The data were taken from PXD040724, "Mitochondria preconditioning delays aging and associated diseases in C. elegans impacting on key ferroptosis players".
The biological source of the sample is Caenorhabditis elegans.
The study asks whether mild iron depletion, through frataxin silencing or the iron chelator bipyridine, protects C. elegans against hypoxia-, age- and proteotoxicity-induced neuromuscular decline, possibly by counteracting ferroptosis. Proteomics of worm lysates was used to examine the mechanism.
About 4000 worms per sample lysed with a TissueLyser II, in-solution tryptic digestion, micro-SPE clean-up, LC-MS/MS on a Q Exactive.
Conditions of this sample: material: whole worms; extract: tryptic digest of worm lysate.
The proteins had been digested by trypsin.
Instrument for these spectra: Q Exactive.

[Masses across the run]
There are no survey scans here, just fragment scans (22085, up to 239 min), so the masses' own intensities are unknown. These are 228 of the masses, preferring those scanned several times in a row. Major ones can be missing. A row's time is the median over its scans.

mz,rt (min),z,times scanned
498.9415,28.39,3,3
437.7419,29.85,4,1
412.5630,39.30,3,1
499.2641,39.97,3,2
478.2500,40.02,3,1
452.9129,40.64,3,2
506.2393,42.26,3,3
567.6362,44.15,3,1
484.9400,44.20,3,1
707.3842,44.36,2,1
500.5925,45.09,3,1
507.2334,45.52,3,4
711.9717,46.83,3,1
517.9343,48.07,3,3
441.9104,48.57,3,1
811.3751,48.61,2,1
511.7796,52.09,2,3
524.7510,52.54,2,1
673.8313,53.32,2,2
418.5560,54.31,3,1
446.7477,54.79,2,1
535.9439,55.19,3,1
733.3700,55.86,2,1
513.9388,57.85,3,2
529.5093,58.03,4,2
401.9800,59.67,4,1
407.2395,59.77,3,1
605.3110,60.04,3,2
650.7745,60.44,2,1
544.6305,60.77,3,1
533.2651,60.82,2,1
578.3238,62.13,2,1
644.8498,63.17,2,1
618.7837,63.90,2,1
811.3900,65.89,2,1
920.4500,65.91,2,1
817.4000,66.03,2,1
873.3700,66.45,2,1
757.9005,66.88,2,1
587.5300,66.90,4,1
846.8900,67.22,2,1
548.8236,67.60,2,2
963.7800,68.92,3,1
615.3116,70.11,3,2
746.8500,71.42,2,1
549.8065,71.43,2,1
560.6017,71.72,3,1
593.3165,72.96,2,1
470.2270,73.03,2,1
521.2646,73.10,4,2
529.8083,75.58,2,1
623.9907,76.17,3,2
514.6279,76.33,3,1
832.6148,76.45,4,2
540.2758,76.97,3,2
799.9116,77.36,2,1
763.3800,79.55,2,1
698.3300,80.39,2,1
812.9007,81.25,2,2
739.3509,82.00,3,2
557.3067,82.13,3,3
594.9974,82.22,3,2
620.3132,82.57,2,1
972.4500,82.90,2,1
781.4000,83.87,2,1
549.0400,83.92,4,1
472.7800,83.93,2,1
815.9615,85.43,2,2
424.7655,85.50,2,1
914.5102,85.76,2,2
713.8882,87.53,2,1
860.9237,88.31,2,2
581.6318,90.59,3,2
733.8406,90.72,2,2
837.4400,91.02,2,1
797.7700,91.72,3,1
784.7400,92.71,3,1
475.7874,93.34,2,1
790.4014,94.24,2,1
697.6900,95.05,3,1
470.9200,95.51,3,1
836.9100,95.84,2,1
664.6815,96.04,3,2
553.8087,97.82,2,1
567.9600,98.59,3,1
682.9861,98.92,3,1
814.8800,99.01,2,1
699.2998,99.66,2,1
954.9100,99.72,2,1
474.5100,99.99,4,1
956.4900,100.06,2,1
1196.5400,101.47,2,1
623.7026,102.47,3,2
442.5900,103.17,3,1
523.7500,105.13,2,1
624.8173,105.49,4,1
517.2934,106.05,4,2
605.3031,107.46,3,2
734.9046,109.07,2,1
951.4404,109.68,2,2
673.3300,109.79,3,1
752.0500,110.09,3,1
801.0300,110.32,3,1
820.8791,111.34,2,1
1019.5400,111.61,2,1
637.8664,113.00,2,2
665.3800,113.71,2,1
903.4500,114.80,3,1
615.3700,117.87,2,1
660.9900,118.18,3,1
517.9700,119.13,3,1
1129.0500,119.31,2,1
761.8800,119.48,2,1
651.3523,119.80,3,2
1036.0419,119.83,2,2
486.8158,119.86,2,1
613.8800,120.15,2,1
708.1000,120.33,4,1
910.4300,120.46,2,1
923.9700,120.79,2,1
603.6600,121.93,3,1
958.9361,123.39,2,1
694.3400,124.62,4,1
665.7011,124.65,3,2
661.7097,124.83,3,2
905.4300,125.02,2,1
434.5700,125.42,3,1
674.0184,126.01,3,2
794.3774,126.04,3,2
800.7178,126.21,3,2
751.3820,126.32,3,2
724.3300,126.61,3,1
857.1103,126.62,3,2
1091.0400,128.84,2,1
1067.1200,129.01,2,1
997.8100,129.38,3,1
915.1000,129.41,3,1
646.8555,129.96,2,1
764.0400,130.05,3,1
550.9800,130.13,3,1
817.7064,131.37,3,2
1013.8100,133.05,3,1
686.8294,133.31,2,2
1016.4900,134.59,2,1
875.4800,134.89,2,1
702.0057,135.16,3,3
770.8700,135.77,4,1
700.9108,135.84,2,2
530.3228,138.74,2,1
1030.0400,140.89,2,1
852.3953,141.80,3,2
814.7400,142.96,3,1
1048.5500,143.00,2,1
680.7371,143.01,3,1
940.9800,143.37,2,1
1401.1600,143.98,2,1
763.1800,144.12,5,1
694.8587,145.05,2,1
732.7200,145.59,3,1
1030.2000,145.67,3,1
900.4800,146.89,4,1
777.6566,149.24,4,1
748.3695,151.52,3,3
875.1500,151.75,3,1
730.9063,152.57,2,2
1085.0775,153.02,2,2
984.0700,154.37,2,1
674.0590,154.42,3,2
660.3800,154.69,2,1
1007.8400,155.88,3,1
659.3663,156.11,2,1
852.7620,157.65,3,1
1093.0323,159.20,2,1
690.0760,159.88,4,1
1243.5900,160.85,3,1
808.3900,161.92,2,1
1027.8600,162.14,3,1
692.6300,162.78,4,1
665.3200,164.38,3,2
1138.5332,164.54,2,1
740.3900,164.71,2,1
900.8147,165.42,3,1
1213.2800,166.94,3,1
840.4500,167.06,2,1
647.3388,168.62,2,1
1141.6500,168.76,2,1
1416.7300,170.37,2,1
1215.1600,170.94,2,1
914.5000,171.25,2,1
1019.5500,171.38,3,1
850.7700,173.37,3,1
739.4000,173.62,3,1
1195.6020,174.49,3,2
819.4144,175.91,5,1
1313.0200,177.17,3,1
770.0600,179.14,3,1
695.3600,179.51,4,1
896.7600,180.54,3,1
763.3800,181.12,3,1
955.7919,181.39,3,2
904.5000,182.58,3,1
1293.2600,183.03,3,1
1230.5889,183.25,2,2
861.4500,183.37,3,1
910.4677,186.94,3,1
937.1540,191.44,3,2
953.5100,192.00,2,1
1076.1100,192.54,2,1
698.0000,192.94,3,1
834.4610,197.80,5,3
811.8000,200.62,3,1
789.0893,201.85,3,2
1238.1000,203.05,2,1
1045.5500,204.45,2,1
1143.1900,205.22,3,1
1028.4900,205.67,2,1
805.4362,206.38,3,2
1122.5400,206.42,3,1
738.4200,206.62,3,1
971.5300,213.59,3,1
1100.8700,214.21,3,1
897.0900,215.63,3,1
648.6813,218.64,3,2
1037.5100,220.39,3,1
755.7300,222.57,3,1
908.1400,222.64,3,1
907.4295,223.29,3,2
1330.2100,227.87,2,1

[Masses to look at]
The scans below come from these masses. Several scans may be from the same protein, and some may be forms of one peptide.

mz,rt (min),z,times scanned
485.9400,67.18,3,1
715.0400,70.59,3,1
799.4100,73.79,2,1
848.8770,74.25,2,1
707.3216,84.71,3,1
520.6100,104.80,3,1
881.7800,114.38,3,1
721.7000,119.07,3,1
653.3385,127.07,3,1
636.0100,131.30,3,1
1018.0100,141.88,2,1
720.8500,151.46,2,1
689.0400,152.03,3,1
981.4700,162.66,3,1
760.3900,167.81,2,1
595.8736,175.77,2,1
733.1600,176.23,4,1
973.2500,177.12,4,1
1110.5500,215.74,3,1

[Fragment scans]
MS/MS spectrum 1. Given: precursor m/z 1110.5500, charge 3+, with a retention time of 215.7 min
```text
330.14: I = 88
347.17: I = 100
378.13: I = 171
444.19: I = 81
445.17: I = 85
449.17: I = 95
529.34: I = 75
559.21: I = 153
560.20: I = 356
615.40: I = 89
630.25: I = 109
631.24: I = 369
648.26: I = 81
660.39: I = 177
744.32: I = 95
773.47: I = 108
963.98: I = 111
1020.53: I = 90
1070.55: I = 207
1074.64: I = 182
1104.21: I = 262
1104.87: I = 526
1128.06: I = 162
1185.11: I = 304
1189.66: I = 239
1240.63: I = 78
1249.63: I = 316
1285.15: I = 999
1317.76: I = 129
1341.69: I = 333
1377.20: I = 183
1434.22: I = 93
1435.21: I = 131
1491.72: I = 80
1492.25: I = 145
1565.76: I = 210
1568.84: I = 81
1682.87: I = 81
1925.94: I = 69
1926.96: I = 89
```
Ion assignments: -
Proposed peptide: no confident match

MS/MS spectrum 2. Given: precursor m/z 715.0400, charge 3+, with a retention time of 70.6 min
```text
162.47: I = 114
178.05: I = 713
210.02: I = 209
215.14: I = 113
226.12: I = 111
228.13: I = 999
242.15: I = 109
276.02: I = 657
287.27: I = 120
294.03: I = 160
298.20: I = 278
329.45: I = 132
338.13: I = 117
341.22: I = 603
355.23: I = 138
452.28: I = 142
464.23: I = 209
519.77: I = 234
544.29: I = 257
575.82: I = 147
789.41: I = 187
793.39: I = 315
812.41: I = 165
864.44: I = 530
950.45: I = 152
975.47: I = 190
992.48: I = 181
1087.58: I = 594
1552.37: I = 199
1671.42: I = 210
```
Ion assignments:
- 464.23: y4
- 793.39: y7 +TLD
- 864.44: y8 +A
- 992.48: y9 +Q
- 575.82: b10^2
- 975.47: y9-NH3
- 544.29: y10-H2O^2
Proposed peptide: KVHQQTIDSIQATLDSETK picked at isotope +1 (confidence 0.60)
From: Myosin-2 (myo-2, P12845), if the peptide is right

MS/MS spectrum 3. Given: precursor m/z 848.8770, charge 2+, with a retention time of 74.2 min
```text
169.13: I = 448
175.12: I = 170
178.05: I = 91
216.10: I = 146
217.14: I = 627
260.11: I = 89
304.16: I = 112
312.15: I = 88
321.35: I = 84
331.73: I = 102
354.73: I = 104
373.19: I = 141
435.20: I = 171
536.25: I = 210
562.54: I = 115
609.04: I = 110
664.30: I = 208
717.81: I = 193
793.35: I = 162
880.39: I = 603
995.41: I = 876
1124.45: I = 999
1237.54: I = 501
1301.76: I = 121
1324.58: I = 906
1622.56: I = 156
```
Ion assignments:
- 175.12: y1 +R
- 304.16: y2 +E
- 435.20: y3 +M
- 536.25: y4 +T
- 664.30: y5 +Q
- 793.35: y6 +E
- 880.39: y7 +S
- 995.41: y8 +D
- 1124.45: y9 +E
- 1237.54: y10 +L
- 1324.58: y11 +S
- 373.19: b3 +LMQ
- 717.81: y12-H2O^2
- 217.14: a2
- 216.10: internal-QS
- 260.11: internal-MQ
Proposed peptide: LMQSLEDSEQTMER (confidence 0.99)
From: Myosin-2 (myo-2, P12845)

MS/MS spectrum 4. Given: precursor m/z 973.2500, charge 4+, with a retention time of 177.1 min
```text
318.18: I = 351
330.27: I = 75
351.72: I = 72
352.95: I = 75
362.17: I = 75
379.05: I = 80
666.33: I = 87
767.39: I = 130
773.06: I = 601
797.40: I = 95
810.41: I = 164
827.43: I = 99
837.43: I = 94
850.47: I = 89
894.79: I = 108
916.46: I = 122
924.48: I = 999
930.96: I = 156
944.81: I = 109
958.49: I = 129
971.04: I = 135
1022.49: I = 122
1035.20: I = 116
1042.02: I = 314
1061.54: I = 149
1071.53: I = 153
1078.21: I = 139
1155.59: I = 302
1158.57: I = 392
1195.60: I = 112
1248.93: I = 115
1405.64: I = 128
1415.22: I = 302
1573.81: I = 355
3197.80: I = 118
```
Ion assignments:
- 827.43: y7
- 924.48: y8 +P
- 1061.54: y9 +H
- 916.46: y15^2
- 1158.57: y19^2
- 1415.22: y24^2
- 318.18: b3 +GLF
- 1573.81: b15
- 810.41: y7-NH3
Proposed peptide: GLFVDKEGTLGLIDDPHHLLSFFEFHPAGYEFLK picked at isotope +1 (confidence 0.60)
From: P-granule-associated protein deps-1 (deps-1, Q9N303), if the peptide is right

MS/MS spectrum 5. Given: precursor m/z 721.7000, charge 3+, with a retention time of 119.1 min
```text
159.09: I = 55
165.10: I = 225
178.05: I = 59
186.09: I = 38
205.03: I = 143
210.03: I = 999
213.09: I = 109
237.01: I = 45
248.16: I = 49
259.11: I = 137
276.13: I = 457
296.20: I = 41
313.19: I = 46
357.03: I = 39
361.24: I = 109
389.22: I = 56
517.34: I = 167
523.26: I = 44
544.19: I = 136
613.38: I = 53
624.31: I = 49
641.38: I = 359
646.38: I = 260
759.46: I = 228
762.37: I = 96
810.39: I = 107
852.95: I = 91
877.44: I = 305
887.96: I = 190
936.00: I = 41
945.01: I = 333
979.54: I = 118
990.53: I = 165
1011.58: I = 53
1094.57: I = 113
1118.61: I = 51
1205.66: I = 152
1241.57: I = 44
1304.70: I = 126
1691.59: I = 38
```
Ion assignments:
- 248.16: y2 +TK
- 361.24: y3 +I
- 517.34: y5 +GV
- 646.38: y6 +E
- 759.46: y7 +I
- 979.54: y9 +GY
- 1094.57: y10 +D
- 641.38: b5
- 1241.57: b11
- 613.38: a5
- 544.19: internal-PDSED
- 159.09: immonium W
Proposed peptide: KNVWIPDSEDGYIEGVITK (confidence 0.99)
From: Myosin-2 (myo-2, P12845)

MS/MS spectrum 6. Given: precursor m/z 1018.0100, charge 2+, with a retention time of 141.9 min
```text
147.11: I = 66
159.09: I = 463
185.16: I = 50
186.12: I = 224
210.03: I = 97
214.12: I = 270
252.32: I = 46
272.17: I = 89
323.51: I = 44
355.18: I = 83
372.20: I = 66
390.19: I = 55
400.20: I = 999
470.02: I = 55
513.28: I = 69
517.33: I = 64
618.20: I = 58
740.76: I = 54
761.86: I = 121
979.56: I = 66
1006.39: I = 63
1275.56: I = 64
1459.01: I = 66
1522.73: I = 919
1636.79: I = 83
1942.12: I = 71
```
Ion assignments:
- 147.11: y1 +K
- 517.33: y5
- 1522.73: y14
- 761.86: y14^2
- 214.12: b2 +NV
- 400.20: b3 +W
- 513.28: b4 +I
- 186.12: a2
- 372.20: a3
- 159.09: immonium W
Proposed peptide: NVWIPDSEDGYIEGVITK (confidence 0.90)
From: Myosin-2 (myo-2, P12845)

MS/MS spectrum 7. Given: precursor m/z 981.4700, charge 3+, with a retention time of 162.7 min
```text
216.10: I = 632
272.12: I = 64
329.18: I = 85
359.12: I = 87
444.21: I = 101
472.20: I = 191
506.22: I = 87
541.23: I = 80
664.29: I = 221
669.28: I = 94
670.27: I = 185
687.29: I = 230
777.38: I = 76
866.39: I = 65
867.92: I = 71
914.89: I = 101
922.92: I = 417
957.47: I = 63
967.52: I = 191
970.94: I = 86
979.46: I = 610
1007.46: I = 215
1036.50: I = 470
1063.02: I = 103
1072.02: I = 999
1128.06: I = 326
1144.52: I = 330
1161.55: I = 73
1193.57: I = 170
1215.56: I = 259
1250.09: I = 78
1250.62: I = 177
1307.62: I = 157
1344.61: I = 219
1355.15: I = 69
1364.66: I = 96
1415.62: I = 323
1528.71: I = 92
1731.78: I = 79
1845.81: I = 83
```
Ion assignments:
- 506.22: y4
- 664.29: y6 +SA
- 777.38: y7 +L
- 1007.46: y9 +TE
- 1144.52: y10 +H
- 1215.56: y11 +A
- 1344.61: y12 +E
- 1415.62: y13 +A
- 1528.71: y14 +I
- 1845.81: y17 +N[Deamidated]SD
- 1036.50: y19^2 +LL
- 1072.02: y20^2 +A
- 1250.09: y23^2 +NEI
- 1307.62: y24^2 +D
- 216.10: b2 +SQ
- 329.18: b3 +L
- 444.21: b4 +D
- 687.29: b6 +NE
- 914.89: y17-NH3^2
- 970.94: y18-H2O^2
- 1063.02: y20-H2O^2
- 1355.15: y25-H2O^2
- 541.23: b5-NH3
- 669.28: b6-H2O
- 670.27: b6-NH3
- 272.12: internal-AEA
- 359.12: internal-DNE
- 472.20: internal-LDNE
Proposed peptide: SQLDNEIALLN[Deamidated]SDIAEAHTELSASEDR (confidence 0.30) or SQLDNEIALLNSDIAEAHTELSASEDR picked at isotope +1 (confidence 0.10)
The extra dalton could be deamidation or an isotope peak.
From: Myosin-2 (myo-2, P12845), if the peptide is right

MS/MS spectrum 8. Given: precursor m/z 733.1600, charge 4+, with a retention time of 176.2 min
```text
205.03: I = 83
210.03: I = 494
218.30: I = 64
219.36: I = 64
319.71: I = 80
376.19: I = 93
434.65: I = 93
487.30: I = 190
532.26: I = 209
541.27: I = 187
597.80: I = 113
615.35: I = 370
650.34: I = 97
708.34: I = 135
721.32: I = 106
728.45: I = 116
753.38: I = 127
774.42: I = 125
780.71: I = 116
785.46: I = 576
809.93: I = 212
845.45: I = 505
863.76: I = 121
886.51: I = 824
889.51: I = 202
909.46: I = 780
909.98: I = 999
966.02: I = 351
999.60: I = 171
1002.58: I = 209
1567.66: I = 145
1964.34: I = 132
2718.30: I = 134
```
Ion assignments:
- 487.30: y4
- 615.35: y5 +Q
- 728.45: y6 +L
- 785.46: y7 +G
- 886.51: y8 +T
- 999.60: y9 +I
- 753.38: b14^2
- 809.93: b15^2 +L
- 845.45: b16^2 +A
- 909.46: b17^2 +Q
- 966.02: b18^2 +L
Proposed peptide: AGIVAHLEDLRDQSLAQLITGLQAQIR (confidence 0.90)
From: Myosin-2 (myo-2, P12845)

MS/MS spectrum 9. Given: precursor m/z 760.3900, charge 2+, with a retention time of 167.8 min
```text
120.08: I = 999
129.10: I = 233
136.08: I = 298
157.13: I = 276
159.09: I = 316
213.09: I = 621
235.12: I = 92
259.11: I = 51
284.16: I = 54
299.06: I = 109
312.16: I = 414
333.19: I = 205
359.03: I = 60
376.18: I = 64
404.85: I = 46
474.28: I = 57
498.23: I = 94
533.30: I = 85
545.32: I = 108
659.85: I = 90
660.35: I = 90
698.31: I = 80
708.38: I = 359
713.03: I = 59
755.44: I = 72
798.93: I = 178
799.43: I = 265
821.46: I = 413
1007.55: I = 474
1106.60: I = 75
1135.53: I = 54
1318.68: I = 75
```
Ion assignments:
- 474.28: y3 +WIR
- 545.32: y4 +A
- 708.38: y5 +Y
- 821.46: y6 +L
- 1007.55: y7 +W
- 1106.60: y8 +V
- 1318.68: y10 +PD
- 659.85: y10^2
- 698.31: b6
- 312.16: internal-PDV
- 498.23: internal-PDVW
- 136.08: immonium Y
- 159.09: immonium W
- 660.35: y10^2 13C
Proposed peptide: AEPDVWLYAWIR picked at isotope +1 (confidence 0.99)
From: P-granule-associated protein deps-1 (deps-1, Q9N303)

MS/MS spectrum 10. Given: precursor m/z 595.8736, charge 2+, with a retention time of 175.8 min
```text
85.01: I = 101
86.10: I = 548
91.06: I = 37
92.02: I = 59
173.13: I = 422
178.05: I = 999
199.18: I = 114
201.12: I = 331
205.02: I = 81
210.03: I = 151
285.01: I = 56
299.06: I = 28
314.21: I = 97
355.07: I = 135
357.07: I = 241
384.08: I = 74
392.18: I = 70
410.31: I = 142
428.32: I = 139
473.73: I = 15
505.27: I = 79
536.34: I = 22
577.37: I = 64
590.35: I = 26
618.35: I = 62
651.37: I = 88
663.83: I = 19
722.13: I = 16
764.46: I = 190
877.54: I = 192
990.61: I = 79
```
Ion assignments:
- 536.34: y4
- 651.37: y5 +D
- 764.46: y6 +L
- 877.54: y7 +L
- 990.61: y8 +I
- 201.12: b2 +SL
- 314.21: b3 +I
- 173.13: a2
- 392.18: internal-LDY
- 505.27: internal-LLDY
- 86.10: immonium L/I
Proposed peptide: SLILLDYLLK (confidence 0.99)
From: ENTH domain-containing protein (rsd-3, Q18453)

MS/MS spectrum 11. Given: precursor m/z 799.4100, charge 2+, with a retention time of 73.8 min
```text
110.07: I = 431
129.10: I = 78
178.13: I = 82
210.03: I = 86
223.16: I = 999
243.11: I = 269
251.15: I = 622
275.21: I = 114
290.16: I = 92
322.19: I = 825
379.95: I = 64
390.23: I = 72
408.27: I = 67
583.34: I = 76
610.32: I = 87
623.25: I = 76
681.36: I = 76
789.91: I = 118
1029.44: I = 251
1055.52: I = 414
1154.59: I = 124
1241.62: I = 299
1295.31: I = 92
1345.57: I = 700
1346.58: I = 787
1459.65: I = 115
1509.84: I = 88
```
Ion assignments: -
Proposed peptide: unidentified

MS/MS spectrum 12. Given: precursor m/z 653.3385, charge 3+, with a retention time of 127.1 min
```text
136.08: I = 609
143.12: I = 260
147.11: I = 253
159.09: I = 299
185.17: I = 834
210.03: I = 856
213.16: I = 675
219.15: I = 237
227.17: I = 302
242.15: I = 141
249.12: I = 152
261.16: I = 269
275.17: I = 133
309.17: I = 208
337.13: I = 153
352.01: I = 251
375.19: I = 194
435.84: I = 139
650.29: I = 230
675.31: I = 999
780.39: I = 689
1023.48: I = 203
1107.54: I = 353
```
Ion assignments:
- 147.11: y1 +K
- 275.17: y3 +GA
- 780.39: y7
- 1107.54: y11
- 213.16: b2 +VI
- 185.17: a2
- 242.15: internal-AAV
- 249.12: internal-TF
- 136.08: immonium Y
Proposed peptide: VISYFAAVGAAQQETFGAK (confidence 0.90)
From: Myosin-2 (myo-2, P12845)

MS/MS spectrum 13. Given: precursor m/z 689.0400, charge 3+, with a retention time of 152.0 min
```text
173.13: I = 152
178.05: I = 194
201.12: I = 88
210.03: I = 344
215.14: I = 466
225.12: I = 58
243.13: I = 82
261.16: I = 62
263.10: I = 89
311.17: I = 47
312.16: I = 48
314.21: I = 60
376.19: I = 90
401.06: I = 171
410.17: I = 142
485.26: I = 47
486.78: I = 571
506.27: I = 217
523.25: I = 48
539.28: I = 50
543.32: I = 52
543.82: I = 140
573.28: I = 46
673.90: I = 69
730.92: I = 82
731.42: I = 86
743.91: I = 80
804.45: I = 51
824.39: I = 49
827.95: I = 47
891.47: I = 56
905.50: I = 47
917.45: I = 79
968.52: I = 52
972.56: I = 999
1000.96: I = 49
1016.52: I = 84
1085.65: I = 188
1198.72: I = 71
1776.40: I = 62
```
Ion assignments:
- 506.27: y4
- 972.56: y8
- 486.78: y8^2
- 1085.65: y9 +I
- 543.32: y9^2
- 1198.72: y10 +I
- 730.92: y12^2 +DF
- 804.45: y13^2 +F
- 968.52: y16^2 +LSQ
- 243.13: b2 +EL
- 225.12: b2-H2O
- 312.16: b3-H2O
- 215.14: a2
- 173.13: internal-LS-CO
- 201.12: internal-LS
- 261.16: internal-FI
- 263.10: internal-FD
- 376.19: internal-DFI
- 410.17: internal-FDF
- 523.25: internal-FDFI
- 731.42: y12^2 13C
Proposed peptide: ELSQFDFIIPLQKPFSR (confidence 0.99)
From: P-granule-associated protein deps-1 (deps-1, Q9N303)

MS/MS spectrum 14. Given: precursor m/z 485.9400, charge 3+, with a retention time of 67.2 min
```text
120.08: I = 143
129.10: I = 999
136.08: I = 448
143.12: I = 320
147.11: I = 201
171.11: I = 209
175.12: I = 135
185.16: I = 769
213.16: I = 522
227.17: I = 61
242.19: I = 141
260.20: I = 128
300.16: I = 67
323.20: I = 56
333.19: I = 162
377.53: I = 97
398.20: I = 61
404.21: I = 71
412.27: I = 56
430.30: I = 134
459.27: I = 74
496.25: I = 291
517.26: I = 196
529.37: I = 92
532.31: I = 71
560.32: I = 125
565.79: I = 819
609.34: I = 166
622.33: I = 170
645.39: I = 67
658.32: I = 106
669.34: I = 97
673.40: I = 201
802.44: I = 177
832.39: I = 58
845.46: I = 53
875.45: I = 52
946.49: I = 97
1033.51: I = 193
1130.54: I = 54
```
Ion assignments:
- 147.11: y1 +K
- 404.21: y3 +QE
- 532.31: y4 +K
- 645.39: y5 +I
- 323.20: y5^2
- 875.45: y7 +DD
- 946.49: y8 +A
- 1033.51: y9 +S
- 517.26: y9^2
- 565.79: y10^2 +P
- 377.53: y10^3
- 622.33: y11^2 +L
- 213.16: b2 +IV
- 129.10: y1-H2O
- 185.16: a2
- 242.19: internal-IK
Proposed peptide: IVLPSADDIKQEK (confidence 0.99)
From: Thymosin beta (tth-1, O17389)
Likely interfering peptide: GLELTNGLR, charge 2, m/z 486.78; its peaks: b2 171.11, y1 175.12, b3 300.16, y4 459.27, y5 560.32, y6 673.40, y7 802.44

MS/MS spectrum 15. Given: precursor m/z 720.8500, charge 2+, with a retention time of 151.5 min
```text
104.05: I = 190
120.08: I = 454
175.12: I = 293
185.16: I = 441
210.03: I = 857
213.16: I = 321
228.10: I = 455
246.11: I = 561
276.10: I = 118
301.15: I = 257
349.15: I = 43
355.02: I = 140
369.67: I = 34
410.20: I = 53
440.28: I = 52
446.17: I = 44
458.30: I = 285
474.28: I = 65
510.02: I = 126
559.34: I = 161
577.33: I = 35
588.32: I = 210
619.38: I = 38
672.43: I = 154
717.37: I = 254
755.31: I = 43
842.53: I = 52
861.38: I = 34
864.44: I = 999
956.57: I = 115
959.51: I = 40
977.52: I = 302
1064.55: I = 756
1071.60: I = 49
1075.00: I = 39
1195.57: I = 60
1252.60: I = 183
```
Ion assignments:
- 175.12: y1 +R
- 474.28: y3 +WL
- 588.32: y4 +N
- 717.37: y5 +E
- 864.44: y6 +F
- 977.52: y7 +I
- 1064.55: y8 +S
- 1252.60: y10 +GM
- 246.11: b3 +TSG
- 959.51: y7-H2O
- 228.10: b3-H2O
- 446.17: b5-H2O
- 276.10: internal-SGM
- 104.05: immonium M
- 120.08: immonium F
Proposed peptide: TSGMSIFENWLR (confidence 0.99)
From: P-granule-associated protein deps-1 (deps-1, Q9N303)

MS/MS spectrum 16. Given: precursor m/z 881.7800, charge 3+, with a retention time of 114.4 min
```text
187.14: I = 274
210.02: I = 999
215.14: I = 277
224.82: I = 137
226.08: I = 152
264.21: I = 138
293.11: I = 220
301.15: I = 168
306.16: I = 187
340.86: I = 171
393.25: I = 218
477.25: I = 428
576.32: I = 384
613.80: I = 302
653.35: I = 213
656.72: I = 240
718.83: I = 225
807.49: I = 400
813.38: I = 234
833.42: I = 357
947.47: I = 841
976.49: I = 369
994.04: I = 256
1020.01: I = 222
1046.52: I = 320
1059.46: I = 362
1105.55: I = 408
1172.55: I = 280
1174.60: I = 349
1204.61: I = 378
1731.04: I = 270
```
Ion assignments:
- 477.25: y5
- 576.32: y6 +V
- 947.47: y9 +NWA
- 1174.60: y11 +QV
- 613.80: b11^2
Proposed peptide: VGNEWVNKGQNIEQVNWAVGAMAK picked at isotope +1 (confidence 0.90)
From: Myosin-2 (myo-2, P12845)

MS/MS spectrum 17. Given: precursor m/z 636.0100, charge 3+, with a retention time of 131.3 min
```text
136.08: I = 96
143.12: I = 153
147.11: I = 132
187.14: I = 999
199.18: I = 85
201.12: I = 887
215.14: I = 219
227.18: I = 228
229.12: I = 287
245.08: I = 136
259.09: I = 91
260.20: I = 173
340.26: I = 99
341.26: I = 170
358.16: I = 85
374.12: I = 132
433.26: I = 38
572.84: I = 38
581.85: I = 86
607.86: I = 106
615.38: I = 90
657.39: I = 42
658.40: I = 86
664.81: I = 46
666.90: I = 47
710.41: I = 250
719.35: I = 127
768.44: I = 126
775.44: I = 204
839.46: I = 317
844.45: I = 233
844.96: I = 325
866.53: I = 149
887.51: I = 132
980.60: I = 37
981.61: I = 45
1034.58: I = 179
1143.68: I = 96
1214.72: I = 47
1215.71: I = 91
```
Ion assignments:
- 147.11: y1 +K
- 260.20: y2 +L
- 887.51: y8
- 1034.58: y9 +F
- 581.85: y10^2 +K
- 666.90: y12^2 +GL
- 710.41: y13^2 +S
- 839.46: y15^2 +EE
- 229.12: b2 +DL
- 358.16: b3 +E
- 572.84: y10-H2O^2
- 658.40: y12-NH3^2
- 201.12: a2
Proposed peptide: DLEESGLKFGEQLTVLK (confidence 0.99)
From: Myosin-2 (myo-2, P12845)

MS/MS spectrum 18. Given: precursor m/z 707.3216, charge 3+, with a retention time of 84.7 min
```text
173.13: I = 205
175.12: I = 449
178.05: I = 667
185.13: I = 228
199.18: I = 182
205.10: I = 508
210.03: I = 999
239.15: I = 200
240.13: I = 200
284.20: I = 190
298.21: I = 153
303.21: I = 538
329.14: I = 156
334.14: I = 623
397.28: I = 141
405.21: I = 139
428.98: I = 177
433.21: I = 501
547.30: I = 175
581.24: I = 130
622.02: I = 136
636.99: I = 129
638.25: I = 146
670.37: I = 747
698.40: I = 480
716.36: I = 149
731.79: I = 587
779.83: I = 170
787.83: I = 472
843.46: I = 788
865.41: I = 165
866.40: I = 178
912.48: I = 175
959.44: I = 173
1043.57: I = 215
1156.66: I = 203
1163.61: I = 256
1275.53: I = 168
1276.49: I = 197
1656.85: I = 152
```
Ion assignments:
- 175.12: y1 +R
- 303.21: y2 +K
- 581.24: y9^2
- 638.25: y10^2 +N
- 787.83: y12^2 +LW
- 205.10: b2 +FG
- 334.14: b3 +E
- 433.21: b4 +V
- 405.21: a4
Proposed peptide: FGEVILWNESDC[Carbamidomethyl]DHDKR (confidence 0.99)
From: P-granule-associated protein deps-1 (deps-1, Q9N303)

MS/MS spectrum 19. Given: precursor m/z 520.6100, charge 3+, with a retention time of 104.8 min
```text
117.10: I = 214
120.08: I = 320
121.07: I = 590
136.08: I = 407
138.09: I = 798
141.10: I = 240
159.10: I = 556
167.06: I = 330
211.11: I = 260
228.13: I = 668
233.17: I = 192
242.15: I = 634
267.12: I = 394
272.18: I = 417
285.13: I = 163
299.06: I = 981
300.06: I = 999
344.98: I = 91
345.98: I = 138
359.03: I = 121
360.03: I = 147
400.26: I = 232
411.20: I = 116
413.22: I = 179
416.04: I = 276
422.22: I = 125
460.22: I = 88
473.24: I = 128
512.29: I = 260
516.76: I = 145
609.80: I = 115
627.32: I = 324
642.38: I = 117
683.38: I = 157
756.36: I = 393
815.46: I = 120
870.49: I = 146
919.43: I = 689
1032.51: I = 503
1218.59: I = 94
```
Ion assignments:
- 413.22: y3 +THR
- 512.29: y4 +V
- 627.32: y5 +D
- 756.36: y6 +E
- 919.43: y7 +Y
- 460.22: y7^2
- 1032.51: y8 +L
- 516.76: y8^2
- 1218.59: y9 +W
- 609.80: y9^2
- 228.13: b2 +VQ
- 211.11: b2-NH3
- 136.08: immonium Y
Proposed peptide: VQIWLYEDVTHR picked at isotope +1 (confidence 0.90)

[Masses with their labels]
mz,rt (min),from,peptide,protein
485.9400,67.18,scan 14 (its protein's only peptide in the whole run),IVLPSADDIKQEK,tth-1 (rests on one peptide)
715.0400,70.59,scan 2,KVHQQTIDSIQATLDSETK picked at isotope +1 (uncertain),"myo-2, if the peptide is right"
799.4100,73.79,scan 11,unassigned,-
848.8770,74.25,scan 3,LMQSLEDSEQTMER,myo-2
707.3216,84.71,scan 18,FGEVILWNESDC[Carbamidomethyl]DHDKR,deps-1
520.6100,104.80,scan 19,VQIWLYEDVTHR picked at isotope +1,-
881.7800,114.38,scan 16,VGNEWVNKGQNIEQVNWAVGAMAK picked at isotope +1,myo-2
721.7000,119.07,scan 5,KNVWIPDSEDGYIEGVITK,myo-2
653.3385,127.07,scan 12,VISYFAAVGAAQQETFGAK,myo-2
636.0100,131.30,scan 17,DLEESGLKFGEQLTVLK,myo-2
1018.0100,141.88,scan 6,NVWIPDSEDGYIEGVITK,myo-2
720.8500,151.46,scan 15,TSGMSIFENWLR,deps-1
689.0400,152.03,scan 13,ELSQFDFIIPLQKPFSR,deps-1
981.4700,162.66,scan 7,SQLDNEIALLN[Deamidated]SDIAEAHTELSASEDR (only a guess),"myo-2, if the peptide is right"
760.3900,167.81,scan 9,AEPDVWLYAWIR picked at isotope +1,deps-1
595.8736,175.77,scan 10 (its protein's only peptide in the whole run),SLILLDYLLK,rsd-3 (rests on one peptide)
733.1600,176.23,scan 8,AGIVAHLEDLRDQSLAQLITGLQAQIR,myo-2
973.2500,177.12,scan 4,GLFVDKEGTLGLIDDPHHLLSFFEFHPAGYEFLK picked at isotope +1 (uncertain),"deps-1, if the peptide is right"
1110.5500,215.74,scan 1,unassigned,-

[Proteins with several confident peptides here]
- Scans 3, 5, 6, 8, 12, 16 and 17: 7 peptides of Myosin-2 (myo-2, P12845). These scans cover residues 31-49, 187-205, 410-433, 783-809, 1043-1056 and 1193-1209 of its 1947 residues. Scans 2 and 7 may belong here too.
- Scans 9, 13, 15 and 18: 4 peptides of P-granule-associated protein deps-1 (deps-1, Q9N303). These scans cover residues 82-98, 152-163, 261-277 and 394-405 of its 619 residues. Scan 4 may belong here too.